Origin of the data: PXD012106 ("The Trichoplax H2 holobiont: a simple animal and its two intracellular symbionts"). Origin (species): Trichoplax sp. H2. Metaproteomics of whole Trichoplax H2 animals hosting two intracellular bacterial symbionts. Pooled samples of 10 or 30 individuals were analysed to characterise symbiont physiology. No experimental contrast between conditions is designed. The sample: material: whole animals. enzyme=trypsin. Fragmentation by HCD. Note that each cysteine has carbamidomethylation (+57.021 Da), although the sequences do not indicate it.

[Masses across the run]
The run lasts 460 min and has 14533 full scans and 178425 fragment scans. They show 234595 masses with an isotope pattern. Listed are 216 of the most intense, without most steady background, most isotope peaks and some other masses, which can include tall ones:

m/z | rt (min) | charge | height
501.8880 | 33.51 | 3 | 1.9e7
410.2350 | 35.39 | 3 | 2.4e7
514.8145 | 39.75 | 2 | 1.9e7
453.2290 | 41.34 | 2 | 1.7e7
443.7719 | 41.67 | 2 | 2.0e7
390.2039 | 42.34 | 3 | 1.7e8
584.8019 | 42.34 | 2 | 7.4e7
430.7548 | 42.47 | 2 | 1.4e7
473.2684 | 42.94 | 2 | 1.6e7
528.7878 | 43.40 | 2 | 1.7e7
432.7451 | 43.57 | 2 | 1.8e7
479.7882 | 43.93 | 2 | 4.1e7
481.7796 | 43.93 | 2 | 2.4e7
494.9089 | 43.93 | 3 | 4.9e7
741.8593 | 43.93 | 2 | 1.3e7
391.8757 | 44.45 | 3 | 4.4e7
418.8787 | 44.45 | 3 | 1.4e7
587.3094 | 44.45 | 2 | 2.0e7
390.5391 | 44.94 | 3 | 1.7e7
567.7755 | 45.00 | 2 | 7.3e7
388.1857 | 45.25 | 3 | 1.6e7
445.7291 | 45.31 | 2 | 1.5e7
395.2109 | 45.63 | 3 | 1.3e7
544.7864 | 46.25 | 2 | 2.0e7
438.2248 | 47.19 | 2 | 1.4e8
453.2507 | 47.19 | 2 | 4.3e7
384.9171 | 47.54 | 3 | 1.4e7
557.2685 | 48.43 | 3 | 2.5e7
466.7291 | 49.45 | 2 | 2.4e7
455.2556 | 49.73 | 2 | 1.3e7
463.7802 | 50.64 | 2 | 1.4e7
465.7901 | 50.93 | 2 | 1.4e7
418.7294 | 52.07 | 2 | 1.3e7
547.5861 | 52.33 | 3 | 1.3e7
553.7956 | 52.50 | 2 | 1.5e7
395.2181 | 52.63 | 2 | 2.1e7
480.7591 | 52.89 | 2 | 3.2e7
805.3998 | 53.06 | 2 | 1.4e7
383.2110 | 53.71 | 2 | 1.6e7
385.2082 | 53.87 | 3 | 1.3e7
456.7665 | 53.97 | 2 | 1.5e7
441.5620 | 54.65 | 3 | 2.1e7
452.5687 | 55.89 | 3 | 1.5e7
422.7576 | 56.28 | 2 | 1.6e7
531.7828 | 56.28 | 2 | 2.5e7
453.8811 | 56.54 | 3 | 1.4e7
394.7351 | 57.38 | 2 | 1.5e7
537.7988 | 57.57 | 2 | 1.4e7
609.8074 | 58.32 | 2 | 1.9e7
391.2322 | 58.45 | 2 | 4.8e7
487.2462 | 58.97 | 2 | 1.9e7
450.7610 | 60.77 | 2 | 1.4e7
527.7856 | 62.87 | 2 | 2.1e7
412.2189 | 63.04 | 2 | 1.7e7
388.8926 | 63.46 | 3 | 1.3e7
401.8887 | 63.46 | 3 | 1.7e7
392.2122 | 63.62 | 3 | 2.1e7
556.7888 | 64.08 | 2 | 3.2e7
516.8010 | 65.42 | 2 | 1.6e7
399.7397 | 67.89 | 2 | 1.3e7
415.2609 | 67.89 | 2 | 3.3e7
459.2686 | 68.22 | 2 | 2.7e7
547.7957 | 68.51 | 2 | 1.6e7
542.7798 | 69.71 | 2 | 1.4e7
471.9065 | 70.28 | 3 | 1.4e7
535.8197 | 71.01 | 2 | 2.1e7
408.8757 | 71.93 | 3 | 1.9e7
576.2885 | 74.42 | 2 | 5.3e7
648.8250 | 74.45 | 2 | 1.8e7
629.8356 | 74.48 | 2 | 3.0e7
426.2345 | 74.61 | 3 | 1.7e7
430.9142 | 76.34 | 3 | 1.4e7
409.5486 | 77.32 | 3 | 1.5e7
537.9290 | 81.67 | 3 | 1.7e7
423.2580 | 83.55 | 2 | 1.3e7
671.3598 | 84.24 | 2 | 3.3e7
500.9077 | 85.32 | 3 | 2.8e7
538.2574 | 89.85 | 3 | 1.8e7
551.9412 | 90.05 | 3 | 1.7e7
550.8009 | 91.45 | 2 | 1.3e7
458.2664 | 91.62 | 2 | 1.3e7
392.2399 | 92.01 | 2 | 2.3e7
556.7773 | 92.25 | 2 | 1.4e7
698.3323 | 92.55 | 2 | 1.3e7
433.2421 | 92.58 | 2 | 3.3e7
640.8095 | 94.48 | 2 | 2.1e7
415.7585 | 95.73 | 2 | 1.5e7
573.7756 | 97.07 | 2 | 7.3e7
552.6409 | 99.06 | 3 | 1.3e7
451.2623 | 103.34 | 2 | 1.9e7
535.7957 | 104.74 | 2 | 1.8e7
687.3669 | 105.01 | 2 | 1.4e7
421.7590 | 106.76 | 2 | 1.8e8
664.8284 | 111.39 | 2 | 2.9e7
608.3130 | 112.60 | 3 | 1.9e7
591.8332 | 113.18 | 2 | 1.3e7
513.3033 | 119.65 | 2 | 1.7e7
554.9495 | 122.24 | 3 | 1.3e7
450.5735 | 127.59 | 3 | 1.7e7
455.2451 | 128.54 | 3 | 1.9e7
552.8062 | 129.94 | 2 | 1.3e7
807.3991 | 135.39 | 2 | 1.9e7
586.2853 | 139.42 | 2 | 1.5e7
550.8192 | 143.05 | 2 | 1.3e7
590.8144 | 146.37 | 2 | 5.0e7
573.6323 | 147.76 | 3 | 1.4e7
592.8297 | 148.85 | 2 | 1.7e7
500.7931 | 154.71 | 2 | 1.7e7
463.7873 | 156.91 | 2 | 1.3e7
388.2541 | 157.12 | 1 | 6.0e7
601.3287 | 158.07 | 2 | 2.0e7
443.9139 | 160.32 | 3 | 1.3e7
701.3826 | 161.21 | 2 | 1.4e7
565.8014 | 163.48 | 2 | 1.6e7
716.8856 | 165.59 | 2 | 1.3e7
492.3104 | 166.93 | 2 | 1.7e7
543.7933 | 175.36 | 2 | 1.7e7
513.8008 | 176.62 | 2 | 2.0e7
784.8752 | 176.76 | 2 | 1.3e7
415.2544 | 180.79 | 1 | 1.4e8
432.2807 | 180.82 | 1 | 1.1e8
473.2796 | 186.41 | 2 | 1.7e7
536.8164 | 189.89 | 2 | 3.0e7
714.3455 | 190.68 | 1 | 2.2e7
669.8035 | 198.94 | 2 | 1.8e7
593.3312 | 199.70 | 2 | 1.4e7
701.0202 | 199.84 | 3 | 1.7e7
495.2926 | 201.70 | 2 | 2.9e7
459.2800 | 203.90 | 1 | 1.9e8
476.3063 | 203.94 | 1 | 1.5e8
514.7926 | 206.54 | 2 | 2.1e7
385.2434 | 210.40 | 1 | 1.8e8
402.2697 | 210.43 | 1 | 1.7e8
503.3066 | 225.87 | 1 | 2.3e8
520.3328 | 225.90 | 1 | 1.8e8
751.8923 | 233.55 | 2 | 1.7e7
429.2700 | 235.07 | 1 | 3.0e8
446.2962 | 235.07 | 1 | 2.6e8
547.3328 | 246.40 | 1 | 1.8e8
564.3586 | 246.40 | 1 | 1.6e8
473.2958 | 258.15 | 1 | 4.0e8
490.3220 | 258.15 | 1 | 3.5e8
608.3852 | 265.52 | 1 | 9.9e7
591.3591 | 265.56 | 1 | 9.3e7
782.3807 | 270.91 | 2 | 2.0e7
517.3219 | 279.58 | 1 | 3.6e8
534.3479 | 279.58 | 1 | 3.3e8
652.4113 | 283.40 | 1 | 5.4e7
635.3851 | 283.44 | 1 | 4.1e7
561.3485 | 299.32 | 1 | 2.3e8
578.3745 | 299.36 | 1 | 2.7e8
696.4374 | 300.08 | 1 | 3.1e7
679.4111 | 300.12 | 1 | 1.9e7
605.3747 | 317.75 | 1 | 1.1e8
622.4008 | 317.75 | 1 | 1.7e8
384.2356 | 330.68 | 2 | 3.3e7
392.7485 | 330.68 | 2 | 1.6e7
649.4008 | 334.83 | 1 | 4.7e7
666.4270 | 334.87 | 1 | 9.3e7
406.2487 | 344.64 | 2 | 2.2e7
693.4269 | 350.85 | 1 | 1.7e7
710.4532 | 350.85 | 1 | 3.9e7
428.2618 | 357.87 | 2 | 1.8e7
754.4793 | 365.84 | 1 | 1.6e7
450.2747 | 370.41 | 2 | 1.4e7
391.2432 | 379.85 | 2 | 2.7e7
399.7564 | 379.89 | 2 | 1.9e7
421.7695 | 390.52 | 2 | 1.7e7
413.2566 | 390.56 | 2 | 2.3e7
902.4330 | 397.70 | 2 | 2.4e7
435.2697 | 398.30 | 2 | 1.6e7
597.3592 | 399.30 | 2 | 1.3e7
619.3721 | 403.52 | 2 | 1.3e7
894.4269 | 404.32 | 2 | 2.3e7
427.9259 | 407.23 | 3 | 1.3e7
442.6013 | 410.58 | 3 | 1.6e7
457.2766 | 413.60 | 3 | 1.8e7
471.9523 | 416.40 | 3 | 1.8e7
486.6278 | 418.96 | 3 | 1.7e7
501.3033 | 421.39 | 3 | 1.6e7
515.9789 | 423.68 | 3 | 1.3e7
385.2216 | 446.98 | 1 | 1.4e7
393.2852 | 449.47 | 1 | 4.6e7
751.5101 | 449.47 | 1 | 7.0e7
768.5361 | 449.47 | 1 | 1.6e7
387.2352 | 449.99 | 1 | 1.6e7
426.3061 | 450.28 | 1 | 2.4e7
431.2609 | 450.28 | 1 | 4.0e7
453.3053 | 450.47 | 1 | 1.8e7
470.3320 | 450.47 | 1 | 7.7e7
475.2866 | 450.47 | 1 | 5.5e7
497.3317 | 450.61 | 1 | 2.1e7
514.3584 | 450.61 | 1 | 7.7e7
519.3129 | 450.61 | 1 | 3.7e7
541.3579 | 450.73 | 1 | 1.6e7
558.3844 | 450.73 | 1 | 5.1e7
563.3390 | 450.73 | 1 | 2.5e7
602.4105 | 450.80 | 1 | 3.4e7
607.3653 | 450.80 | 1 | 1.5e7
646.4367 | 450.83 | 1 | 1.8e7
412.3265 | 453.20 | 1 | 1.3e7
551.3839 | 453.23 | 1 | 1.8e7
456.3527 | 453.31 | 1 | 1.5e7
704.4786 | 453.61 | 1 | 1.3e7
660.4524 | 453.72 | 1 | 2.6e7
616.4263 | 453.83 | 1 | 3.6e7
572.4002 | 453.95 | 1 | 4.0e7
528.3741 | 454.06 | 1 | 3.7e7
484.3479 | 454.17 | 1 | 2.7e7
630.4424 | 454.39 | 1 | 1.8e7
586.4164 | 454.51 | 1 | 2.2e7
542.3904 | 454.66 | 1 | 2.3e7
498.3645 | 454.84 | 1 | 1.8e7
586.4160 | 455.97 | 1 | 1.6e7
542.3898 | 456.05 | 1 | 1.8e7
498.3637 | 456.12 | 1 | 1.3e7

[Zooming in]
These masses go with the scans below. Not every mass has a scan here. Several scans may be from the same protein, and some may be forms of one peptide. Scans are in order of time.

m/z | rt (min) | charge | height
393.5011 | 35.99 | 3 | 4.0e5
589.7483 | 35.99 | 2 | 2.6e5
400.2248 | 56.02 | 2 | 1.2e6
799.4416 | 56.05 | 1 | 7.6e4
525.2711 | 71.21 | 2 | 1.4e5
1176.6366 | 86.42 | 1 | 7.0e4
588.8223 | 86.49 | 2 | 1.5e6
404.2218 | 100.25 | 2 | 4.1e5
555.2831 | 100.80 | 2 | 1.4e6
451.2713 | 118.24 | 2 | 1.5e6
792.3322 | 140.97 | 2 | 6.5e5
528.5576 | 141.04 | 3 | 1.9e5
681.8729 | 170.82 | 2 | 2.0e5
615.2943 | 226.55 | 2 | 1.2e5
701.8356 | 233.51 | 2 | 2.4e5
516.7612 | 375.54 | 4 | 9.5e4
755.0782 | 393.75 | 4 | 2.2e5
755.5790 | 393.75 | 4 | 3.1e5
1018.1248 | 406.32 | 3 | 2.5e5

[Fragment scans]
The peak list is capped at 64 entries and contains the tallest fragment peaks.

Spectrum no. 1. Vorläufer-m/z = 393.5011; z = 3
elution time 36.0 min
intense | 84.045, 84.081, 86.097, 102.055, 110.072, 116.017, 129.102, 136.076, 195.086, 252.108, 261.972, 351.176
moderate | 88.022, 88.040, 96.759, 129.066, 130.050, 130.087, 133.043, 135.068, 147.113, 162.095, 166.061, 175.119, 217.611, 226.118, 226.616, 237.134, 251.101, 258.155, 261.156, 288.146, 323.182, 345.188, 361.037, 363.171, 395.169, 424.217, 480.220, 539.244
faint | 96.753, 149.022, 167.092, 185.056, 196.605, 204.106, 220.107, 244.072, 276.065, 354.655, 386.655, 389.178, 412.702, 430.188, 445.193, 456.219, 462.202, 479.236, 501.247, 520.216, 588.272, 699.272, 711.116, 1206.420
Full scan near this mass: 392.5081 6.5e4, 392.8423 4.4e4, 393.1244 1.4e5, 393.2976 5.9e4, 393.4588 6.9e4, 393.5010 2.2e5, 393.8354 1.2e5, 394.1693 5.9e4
Peptide call: GHGVECDYNK
Confidence: 0.99
Other possibilities: none
Interpreted peaks: 129.102 is y1-18, 110.072 is immonium H, 84.045 is immonium E-18, 84.081 is immonium K-17, 252.108 is b3, 351.176 is b4, 136.076 is immonium Y, 102.055 is immonium E, 195.086 is b2, 261.156 is y2, 424.217 is y3, 147.113 is y1, 133.043 is immonium C(cam), 323.182 is a4, 480.220 is b5, 539.244 is y4, 130.087 is y1-17, 88.040 is immonium D, 462.202 is b5-18, 167.092 is a2, 699.272 is y5

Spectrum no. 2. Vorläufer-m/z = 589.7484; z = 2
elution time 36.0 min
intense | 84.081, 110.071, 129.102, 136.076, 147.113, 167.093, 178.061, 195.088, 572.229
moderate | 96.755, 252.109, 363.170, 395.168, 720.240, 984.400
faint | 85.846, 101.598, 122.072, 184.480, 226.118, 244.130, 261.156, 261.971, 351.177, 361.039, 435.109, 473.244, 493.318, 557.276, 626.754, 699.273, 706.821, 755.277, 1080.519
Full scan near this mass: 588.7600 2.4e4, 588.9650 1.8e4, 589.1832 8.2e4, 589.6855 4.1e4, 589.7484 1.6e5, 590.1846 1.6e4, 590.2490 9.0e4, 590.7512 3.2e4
The same neutral mass as scan 1, in a different charge state and at about the same time. Shared peaks include scan 1's b2, b3, b4, y1, y2 and y5.
Peptide call: GHGVECDYNK
Confidence: 0.99
Other possibilities: none
Interpreted peaks: 195.088 is b2, 129.102 is y1-18, 110.071 is immonium H, 167.093 is a2, 84.081 is immonium K-17, 147.113 is y1, 136.076 is immonium Y, 252.109 is b3, 984.400 is y8, 261.156 is y2, 351.177 is b4, 699.273 is y5, 755.277 is b7, 244.130 is y2-17

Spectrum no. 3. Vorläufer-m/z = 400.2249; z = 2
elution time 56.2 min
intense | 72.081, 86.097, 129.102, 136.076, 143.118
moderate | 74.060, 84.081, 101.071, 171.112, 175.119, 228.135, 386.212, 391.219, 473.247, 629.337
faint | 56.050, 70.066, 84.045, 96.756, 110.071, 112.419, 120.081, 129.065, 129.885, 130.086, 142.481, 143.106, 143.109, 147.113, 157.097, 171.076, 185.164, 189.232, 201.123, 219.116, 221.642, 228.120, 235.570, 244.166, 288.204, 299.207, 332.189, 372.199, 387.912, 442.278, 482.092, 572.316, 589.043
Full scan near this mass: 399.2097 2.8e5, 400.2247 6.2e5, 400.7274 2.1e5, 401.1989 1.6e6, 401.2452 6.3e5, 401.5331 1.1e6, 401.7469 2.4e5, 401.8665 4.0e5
Peptide call: GLGVSPNR
Confidence: 0.99
Other possibilities: none
Interpreted peaks: 143.118 is a2, 86.097 is immonium L/I, 129.102 is internal GV-28, 72.081 is immonium V, 171.112 is b2, 473.247 is y4, 228.135 is b3, 629.337 is y6, 175.119 is y1, 386.212 is y3, 391.219 is prec-18^2, 70.066 is immonium P, 157.097 is internal GV, 572.316 is y5, 228.120 is y4-18^2

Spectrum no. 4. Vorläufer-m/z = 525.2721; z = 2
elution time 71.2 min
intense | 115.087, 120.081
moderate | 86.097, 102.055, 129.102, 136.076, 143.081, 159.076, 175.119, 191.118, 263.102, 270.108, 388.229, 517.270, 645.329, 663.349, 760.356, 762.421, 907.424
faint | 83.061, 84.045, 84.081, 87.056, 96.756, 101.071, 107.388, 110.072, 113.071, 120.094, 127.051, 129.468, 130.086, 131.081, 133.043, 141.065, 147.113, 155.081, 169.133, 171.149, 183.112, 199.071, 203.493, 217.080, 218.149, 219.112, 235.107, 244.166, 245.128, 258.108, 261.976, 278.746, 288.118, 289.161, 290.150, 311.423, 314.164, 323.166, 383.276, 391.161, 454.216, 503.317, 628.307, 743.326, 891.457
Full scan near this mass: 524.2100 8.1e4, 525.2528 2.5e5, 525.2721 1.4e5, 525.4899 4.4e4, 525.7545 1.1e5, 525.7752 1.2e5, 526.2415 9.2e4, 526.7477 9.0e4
Peptide call: ASEVCTALAK
Confidence: 0.90
Other possibilities: none
Interpreted peaks: 86.097 is immonium L/I, 129.102 is y1-18, 663.349 is y6, 102.055 is immonium E, 762.421 is y7, 159.076 is b2, 270.108 is b3-18, 84.081 is immonium K-17, 147.113 is y1, 141.065 is b2-18, 84.045 is immonium E-18, 131.081 is a2, 218.149 is y2, 133.043 is immonium C(cam), 130.086 is y1-17, 503.317 is y5, 891.457 is y8, 288.118 is b3
Looks chimeric with: AAFDQEVNR, 2+, precursor 525.25. Ions: 143.081 is b2, 175.119 is y1, 289.161 is y2, 290.150 is b3, 388.229 is y3, 517.270 is y4, 645.329 is y5, 760.356 is y6, 907.424 is y7

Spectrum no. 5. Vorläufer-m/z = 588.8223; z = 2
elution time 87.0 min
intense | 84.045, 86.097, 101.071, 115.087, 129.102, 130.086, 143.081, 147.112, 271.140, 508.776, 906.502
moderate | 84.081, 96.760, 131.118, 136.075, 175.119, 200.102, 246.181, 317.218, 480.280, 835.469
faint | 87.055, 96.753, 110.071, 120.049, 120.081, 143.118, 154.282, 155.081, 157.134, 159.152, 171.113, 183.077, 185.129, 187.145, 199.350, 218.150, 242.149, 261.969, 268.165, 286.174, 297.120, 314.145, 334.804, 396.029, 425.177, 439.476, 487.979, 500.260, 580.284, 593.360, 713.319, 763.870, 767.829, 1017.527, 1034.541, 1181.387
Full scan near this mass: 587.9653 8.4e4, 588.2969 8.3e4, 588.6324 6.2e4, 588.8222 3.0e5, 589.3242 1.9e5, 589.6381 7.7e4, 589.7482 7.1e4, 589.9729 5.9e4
Peptide call: AAQANQLYAVK
Confidence: 0.99
Other possibilities: none
Interpreted peaks: 101.071 is immonium Q, 86.097 is immonium L/I, 147.112 is y1, 143.081 is b2, 129.102 is y1-18, 84.045 is immonium Q-17, 115.087 is a2, 130.086 is y1-17, 271.140 is b3, 906.502 is y8, 84.081 is immonium K-17, 835.469 is y7, 317.218 is y3, 136.075 is immonium Y, 200.102 is internal AQ, 246.181 is y2, 480.280 is y4, 242.149 is internal QL, 593.360 is y5, 314.145 is internal QAN, 171.113 is internal AV, 87.055 is immonium N, 143.118 is internal AV-28, 1017.527 is y9-17

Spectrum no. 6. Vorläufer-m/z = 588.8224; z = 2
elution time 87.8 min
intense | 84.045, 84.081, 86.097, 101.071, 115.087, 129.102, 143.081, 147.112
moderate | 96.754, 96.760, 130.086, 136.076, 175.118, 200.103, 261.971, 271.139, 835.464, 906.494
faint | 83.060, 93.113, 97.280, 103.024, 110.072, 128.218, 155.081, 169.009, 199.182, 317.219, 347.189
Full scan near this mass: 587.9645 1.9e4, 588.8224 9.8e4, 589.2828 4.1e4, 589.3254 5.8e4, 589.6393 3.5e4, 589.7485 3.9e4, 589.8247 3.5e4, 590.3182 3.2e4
The same precursor as scan 5. Shared peaks include scan 5's b2, b3, y1, y3, y7 and y8.
Peptide call: AAQANQLYAVK
Confidence: 0.99
Other possibilities: none
Interpreted peaks: 86.097 is immonium L/I, 101.071 is immonium Q, 129.102 is y1-18, 147.112 is y1, 84.081 is immonium K-17, 84.045 is immonium Q-17, 143.081 is b2, 115.087 is a2, 136.076 is immonium Y, 200.103 is internal AQ, 906.494 is y8, 271.139 is b3, 130.086 is y1-17, 835.464 is y7, 317.219 is y3

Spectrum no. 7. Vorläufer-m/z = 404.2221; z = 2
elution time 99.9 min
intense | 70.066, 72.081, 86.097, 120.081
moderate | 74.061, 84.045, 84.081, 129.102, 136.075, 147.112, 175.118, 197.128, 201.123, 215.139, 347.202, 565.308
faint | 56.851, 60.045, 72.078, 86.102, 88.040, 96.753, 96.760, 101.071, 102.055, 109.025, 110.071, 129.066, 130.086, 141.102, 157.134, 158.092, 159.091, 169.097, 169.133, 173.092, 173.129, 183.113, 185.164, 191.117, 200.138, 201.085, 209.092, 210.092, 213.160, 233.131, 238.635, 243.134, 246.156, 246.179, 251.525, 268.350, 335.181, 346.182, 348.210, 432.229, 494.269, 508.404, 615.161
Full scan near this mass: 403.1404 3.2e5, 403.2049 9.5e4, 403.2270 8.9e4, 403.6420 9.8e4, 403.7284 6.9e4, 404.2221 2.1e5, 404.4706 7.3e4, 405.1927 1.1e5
Peptide call: ELAFTAR
Confidence: 0.95
Other possibilities: none
Interpreted peaks: 86.097 is immonium L/I, 120.081 is immonium F, 215.139 is a2, 347.202 is y3, 175.118 is y1, 74.061 is immonium T, 84.045 is immonium E-18, 565.308 is y5, 494.269 is y4, 246.156 is y2, 102.055 is a1, 158.092 is y1-17, 173.092 is internal TA, 243.134 is b2, 238.635 is y4-18^2

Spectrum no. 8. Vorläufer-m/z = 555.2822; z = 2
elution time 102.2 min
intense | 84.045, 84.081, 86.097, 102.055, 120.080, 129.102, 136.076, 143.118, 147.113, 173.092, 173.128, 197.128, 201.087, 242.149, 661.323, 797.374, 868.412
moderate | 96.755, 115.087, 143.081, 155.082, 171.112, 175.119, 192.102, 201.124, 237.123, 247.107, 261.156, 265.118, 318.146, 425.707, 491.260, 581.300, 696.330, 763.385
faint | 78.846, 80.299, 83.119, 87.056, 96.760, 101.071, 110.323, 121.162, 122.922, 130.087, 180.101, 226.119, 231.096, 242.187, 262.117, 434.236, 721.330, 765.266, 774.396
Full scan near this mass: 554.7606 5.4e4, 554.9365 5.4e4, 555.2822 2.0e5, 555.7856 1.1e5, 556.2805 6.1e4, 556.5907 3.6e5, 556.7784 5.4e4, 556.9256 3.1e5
Peptide call: AAVATDFTTGR
Confidence: 0.99
Other possibilities: none
Interpreted peaks: 242.149 is b3, 120.080 is immonium F, 868.412 is y8, 797.374 is y7, 581.300 is y5, 696.330 is y6, 115.087 is a2, 143.081 is b2, 175.119 is y1, 425.707 is y8-18^2, 434.236 is y4

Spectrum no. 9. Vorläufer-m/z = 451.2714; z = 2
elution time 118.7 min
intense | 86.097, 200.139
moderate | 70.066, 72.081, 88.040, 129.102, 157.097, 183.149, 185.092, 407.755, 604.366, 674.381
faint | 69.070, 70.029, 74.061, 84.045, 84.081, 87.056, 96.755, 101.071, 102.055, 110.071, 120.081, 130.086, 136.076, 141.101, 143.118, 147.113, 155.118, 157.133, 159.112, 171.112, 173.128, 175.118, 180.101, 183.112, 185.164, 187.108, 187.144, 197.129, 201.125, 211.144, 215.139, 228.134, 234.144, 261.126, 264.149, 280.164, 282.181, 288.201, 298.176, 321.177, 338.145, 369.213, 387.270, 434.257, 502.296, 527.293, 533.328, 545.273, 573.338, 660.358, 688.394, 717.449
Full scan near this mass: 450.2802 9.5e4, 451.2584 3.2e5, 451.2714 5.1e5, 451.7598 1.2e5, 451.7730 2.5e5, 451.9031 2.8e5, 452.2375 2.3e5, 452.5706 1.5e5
Peptide call: SPIAVLSSK
Confidence: 0.99
Other possibilities: none
Interpreted peaks: 86.097 is immonium L/I, 70.066 is immonium P, 157.097 is a2, 604.366 is y6, 129.102 is y1-18, 185.092 is b2, 72.081 is immonium V, 183.149 is internal PI-28, 407.755 is y8^2, 84.081 is immonium K-17, 533.328 is y5, 147.113 is y1, 183.112 is internal LS-18, 321.177 is y3, 211.144 is internal PI, 717.449 is y7, 298.176 is b3, 234.144 is y2, 434.257 is y4, 130.086 is y1-17, 282.181 is internal PIA, 173.128 is internal LS-28, 280.164 is b3-18, 171.112 is internal AV, 143.118 is internal AV-28, 201.125 is internal LS, 369.213 is b4

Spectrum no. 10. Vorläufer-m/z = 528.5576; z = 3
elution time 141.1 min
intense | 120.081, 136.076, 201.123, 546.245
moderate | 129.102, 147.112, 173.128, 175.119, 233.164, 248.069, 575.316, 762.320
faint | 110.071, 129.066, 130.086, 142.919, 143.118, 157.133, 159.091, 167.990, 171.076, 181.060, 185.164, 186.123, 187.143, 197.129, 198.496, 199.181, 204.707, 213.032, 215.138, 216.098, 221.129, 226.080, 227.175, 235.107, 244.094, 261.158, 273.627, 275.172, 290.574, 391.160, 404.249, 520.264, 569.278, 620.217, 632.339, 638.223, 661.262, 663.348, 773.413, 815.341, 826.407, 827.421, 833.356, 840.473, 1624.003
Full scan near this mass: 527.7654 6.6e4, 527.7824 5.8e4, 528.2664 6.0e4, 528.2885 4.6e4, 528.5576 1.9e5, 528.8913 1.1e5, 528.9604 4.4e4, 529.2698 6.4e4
Peptide call: SCFDQLATDPNCR
Confidence: 0.99
Other possibilities: none
Interpreted peaks: 546.245 is y4, 120.081 is immonium F, 762.320 is y6, 248.069 is b2, 175.119 is y1, 216.098 is internal DQ-28, 638.223 is b5, 273.627 is y4^2, 815.341 is y7-18, 833.356 is y7, 391.160 is internal FDQ, 620.217 is b5-18, 244.094 is internal DQ

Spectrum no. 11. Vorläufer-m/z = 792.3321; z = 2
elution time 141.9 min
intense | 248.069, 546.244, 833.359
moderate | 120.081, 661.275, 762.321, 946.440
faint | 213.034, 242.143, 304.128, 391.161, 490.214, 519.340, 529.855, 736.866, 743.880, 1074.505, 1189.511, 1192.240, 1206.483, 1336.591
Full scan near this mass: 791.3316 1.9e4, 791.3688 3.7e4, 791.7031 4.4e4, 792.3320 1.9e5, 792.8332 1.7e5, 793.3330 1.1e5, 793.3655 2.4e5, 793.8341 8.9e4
The same neutral mass as scan 10, at another charge. The peaks in common include that scan's b2, y4, y6 and y7.
Peptide call: SCFDQLATDPNCR
Confidence: 0.99
Other possibilities: none
Interpreted peaks: 546.244 is y4, 248.069 is b2, 833.359 is y7, 762.321 is y6, 120.081 is immonium F, 661.275 is y5, 946.440 is y8, 1189.511 is y10, 1074.505 is y9, 391.161 is internal FDQ, 1336.591 is y11

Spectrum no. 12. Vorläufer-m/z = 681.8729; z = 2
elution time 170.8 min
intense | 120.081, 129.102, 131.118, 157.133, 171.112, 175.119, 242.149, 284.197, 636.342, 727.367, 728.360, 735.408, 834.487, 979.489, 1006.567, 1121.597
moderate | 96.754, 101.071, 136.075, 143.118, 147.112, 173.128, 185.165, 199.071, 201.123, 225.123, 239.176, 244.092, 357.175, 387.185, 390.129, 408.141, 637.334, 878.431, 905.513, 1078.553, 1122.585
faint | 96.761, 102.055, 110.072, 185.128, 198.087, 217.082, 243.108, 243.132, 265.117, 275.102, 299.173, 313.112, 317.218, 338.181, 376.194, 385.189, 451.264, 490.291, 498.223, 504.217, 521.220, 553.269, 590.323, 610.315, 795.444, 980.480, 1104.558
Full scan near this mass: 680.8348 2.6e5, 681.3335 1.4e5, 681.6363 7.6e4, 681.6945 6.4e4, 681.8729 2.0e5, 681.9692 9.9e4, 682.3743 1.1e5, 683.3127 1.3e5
Peptide call: IQDTAVVGQLYR
Confidence: 0.99
Other possibilities: none
Interpreted peaks: 1121.597 is y10, 242.149 is b2, 636.342 is y5, 735.408 is y6, 175.119 is y1, 1006.567 is y9, 834.487 is y7, 225.123 is b2-17, 136.075 is immonium Y, 905.513 is y8, 357.175 is b3, 101.071 is immonium Q, 387.185 is internal DTAV, 451.264 is y3, 1104.558 is y10-17, 338.181 is y2, 299.173 is internal GQL, 610.315 is b6-18

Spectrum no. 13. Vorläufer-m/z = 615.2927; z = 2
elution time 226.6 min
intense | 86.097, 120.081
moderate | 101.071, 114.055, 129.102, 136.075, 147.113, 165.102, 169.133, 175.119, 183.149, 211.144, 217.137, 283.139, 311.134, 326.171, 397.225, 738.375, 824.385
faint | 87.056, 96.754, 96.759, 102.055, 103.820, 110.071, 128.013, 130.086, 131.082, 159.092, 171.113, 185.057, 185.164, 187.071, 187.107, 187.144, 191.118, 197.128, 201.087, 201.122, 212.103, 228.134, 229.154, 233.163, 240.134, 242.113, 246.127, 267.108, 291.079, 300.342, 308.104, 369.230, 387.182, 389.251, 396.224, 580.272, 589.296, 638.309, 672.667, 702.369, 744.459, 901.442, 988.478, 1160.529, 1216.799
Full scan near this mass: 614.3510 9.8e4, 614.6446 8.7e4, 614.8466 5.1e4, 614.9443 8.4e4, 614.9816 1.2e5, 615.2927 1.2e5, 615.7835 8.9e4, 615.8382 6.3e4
Peptide call: [+42.0106]-AQSYSFDTLR
Confidence: 0.99
Other possibilities: none
Interpreted peaks: 86.097 is immonium L/I, 120.081 is immonium F, 136.075 is immonium Y, 101.071 is immonium Q, 311.134 is b3-18, 738.375 is y6, 175.119 is y1, 114.055 is b1, 326.171 is y5^2, 242.113 is b2, 988.478 is y8, 901.442 is y7, 389.251 is y3

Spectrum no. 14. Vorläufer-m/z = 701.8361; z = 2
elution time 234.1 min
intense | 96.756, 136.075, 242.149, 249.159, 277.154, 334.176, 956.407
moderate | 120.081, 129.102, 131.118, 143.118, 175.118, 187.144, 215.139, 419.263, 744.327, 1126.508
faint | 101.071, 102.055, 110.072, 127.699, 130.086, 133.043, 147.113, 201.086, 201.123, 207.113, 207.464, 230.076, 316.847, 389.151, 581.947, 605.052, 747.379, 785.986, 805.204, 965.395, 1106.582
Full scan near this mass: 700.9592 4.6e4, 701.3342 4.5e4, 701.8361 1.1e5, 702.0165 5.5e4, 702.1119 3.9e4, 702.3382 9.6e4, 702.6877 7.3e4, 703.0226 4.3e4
Peptide call: IYGIPDSGFYDR
Confidence: 0.90
Other possibilities: none
Interpreted peaks: 956.407 is y8, 334.176 is b3, 136.075 is immonium Y, 277.154 is b2, 249.159 is a2, 120.081 is immonium F, 744.327 is y6, 1126.508 is y10, 175.118 is y1

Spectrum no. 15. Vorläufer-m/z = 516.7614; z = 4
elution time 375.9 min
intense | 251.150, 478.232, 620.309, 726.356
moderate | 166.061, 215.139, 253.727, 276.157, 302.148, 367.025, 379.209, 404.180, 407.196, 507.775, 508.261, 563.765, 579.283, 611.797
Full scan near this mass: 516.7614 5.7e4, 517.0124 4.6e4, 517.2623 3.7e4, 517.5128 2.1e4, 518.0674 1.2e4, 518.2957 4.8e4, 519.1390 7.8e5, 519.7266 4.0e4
Peptide call: LHQNIKDFQDVFTAMEK
Confidence: 0.99
Other possibilities: none
Interpreted peaks: 620.309 is b10^2, 251.150 is b2, 726.356 is y6, 478.232 is y4, 276.157 is y2, 579.283 is y5, 407.196 is y3, 611.797 is b10-17^2, 379.209 is b3

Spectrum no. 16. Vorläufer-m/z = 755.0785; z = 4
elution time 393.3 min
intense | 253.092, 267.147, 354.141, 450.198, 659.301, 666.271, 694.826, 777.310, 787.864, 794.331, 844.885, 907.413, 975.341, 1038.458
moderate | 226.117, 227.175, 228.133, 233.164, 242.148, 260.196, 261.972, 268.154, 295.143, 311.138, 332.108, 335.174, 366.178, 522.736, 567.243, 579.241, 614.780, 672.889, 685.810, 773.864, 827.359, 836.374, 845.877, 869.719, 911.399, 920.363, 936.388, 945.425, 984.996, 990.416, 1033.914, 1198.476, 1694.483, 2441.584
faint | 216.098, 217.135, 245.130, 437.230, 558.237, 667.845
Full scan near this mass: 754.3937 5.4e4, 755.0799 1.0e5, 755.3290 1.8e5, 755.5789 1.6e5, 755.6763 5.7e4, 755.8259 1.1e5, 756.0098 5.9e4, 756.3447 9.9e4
Peptide call: DHTVDEGLEHIAAWNMCMLQSEDMGK
Confidence: 0.99
Other possibilities: none
Interpreted peaks: 844.885 is b15^2, 666.271 is y6, 253.092 is b2, 694.826 is b13^2, 794.331 is y7, 907.413 is y8, 659.301 is b12^2, 1038.458 is y9, 787.864 is b14^2, 777.310 is y7-17, 354.141 is b3, 450.198 is y4, 335.174 is y3, 579.241 is y5, 990.416 is b17^2, 685.810 is b13-18^2, 567.243 is b10^2, 1198.476 is y10, 836.374 is b15-17^2, 242.148 is internal LQ, 614.780 is b11-18^2, 332.108 is internal SED, 558.237 is b10-18^2, 217.135 is internal ML-28, 245.130 is internal ML, 216.098 is internal QS

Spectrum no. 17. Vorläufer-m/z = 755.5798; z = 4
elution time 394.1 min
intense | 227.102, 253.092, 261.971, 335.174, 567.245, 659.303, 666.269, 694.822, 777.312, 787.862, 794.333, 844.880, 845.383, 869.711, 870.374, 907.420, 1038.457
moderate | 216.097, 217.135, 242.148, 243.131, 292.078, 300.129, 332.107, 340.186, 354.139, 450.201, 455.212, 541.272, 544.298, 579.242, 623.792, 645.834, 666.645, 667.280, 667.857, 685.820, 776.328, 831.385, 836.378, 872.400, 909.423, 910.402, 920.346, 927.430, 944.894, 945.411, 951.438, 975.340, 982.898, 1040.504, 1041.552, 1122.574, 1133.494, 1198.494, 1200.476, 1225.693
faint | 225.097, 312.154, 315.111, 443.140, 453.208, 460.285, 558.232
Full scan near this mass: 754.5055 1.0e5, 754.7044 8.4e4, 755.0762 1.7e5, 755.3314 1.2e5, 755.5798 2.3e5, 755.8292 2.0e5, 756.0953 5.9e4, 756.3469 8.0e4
Peptide call: DHTVDEGLEHIAAWNMCMLQSEDMGK with an M+2 precursor
Confidence: 0.99
Other possibilities: none
Interpreted peaks: 845.383 is b15^2 isotope, 253.092 is b2, 666.269 is y6, 844.880 is b15^2, 907.420 is y8, 694.822 is b13^2, 794.333 is y7, 335.174 is y3, 1038.457 is y9, 777.312 is y7-17, 659.303 is b12^2, 567.245 is b10^2, 787.862 is b14^2, 579.242 is y5, 450.201 is y4, 242.148 is internal LQ, 332.107 is internal SED, 776.328 is y7-18, 836.378 is b15-17^2, 1198.494 is y10, 910.402 is b16^2, 354.139 is b3, 685.820 is b13-18^2, 292.078 is internal MC, 1133.494 is b10, 623.792 is b11^2, 243.131 is internal LE, 216.097 is internal QS, 453.208 is b4, 558.232 is b10-18^2, 225.097 is a2

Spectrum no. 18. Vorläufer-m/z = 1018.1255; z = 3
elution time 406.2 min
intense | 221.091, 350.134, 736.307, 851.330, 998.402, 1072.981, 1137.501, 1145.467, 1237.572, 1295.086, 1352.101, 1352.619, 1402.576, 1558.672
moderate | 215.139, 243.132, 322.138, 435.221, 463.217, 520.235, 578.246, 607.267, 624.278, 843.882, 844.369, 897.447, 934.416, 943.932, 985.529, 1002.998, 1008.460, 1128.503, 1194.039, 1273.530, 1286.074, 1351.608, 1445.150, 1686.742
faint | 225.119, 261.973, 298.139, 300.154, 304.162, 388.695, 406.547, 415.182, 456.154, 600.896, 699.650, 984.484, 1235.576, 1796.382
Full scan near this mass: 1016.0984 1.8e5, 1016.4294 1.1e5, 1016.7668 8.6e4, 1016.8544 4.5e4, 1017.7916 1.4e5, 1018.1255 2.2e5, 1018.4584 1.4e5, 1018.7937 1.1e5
Peptide call: YGELDSIEEESLKGVEQFFDESSEER with an M+1 precursor
Confidence: 0.99
Other possibilities: none
Interpreted peaks: 350.134 is b3, 221.091 is b2, 1137.501 is y19^2, 1558.672 is y13, 1295.086 is y22^2, 1237.572 is y21^2, 998.402 is y8, 736.307 is y6, 1145.467 is y9, 851.330 is y7, 1352.101 is y23^2 isotope, 1072.981 is y18^2, 1402.576 is y11, 1008.460 is y17^2, 607.267 is y5, 1273.530 is y10, 843.882 is y14^2, 1351.608 is y23^2, 578.246 is b5, 1686.742 is y14, 243.132 is internal EL, 463.217 is b4, 1128.503 is y19-18^2, 435.221 is a4, 322.138 is a3, 1194.039 is y20^2, 1286.074 is y22-18^2, 943.932 is y16^2, 520.235 is y4, 215.139 is internal EL-28, 304.162 is y2, 415.182 is internal GELD, 300.154 is internal GEL

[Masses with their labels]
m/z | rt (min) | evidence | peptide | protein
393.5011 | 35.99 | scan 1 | GHGVECDYNK | Uncharacterized protein (B3RU66)
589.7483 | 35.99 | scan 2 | GHGVECDYNK | Uncharacterized protein (B3RU66)
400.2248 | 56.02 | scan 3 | GLGVSPNR | Uncharacterized protein (B3RU66)
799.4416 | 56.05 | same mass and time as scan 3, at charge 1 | GLGVSPNR | Uncharacterized protein (B3RU66)
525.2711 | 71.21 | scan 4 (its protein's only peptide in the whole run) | ASEVCTALAK | SRA1/Sec31 domain-containing protein (B3RY87) (rests on one peptide)
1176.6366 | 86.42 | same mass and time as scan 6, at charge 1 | AAQANQLYAVK | Uncharacterized protein (B3RU66)
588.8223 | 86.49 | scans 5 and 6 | AAQANQLYAVK | Uncharacterized protein (B3RU66)
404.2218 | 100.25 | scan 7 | ELAFTAR | Delta(3,5)-Delta(2,4)-dienoyl-CoA isomerase, mitochondrial (B3RJF0)
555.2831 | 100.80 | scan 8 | AAVATDFTTGR | Uncharacterized protein (B3RU66)
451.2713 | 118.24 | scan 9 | SPIAVLSSK | Delta(3,5)-Delta(2,4)-dienoyl-CoA isomerase, mitochondrial (B3RJF0)
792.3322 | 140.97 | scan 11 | SCFDQLATDPNCR | Delta(3,5)-Delta(2,4)-dienoyl-CoA isomerase, mitochondrial (B3RJF0)
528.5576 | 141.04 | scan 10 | SCFDQLATDPNCR | Delta(3,5)-Delta(2,4)-dienoyl-CoA isomerase, mitochondrial (B3RJF0)
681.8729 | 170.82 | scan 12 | IQDTAVVGQLYR | Uncharacterized protein (B3RU66)
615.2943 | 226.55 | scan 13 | [+42.0106]-AQSYSFDTLR | Delta(3,5)-Delta(2,4)-dienoyl-CoA isomerase, mitochondrial (B3RJF0)
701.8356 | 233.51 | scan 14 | IYGIPDSGFYDR | Uncharacterized protein (B3RU66)
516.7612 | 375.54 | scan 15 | LHQNIKDFQDVFTAMEK | Delta(3,5)-Delta(2,4)-dienoyl-CoA isomerase, mitochondrial (B3RJF0)
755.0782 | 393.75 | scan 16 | DHTVDEGLEHIAAWNMCMLQSEDMGK | Delta(3,5)-Delta(2,4)-dienoyl-CoA isomerase, mitochondrial (B3RJF0)
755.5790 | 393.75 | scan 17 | DHTVDEGLEHIAAWNMCMLQSEDMGK with an M+2 precursor | Delta(3,5)-Delta(2,4)-dienoyl-CoA isomerase, mitochondrial (B3RJF0)
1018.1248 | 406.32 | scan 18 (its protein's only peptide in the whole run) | YGELDSIEEESLKGVEQFFDESSEER with an M+1 precursor | DUF4246 domain-containing protein (B3SDR3) (rests on one peptide)

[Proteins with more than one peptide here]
- Scans 1, 2, 3, 5, 6, 8, 12 and 14: 6 peptides of Uncharacterized protein (TRIADDRAFT_55173, B3RU66, Trichoplax adhaerens). These scans cover residues 327-337, 353-362, 425-436, 445-467 and 475-482 of its 557 residues.
- Scans 7, 9, 10, 11, 13, 15, 16 and 17: 6 peptides of Delta(3,5)-Delta(2,4)-dienoyl-CoA isomerase, mitochondrial (TRIADDRAFT_19479, B3RJF0, Trichoplax adhaerens). These scans cover residues 2-11, 43-55, 95-111, 177-183, 221-229 and 237-262 of its 278 residues.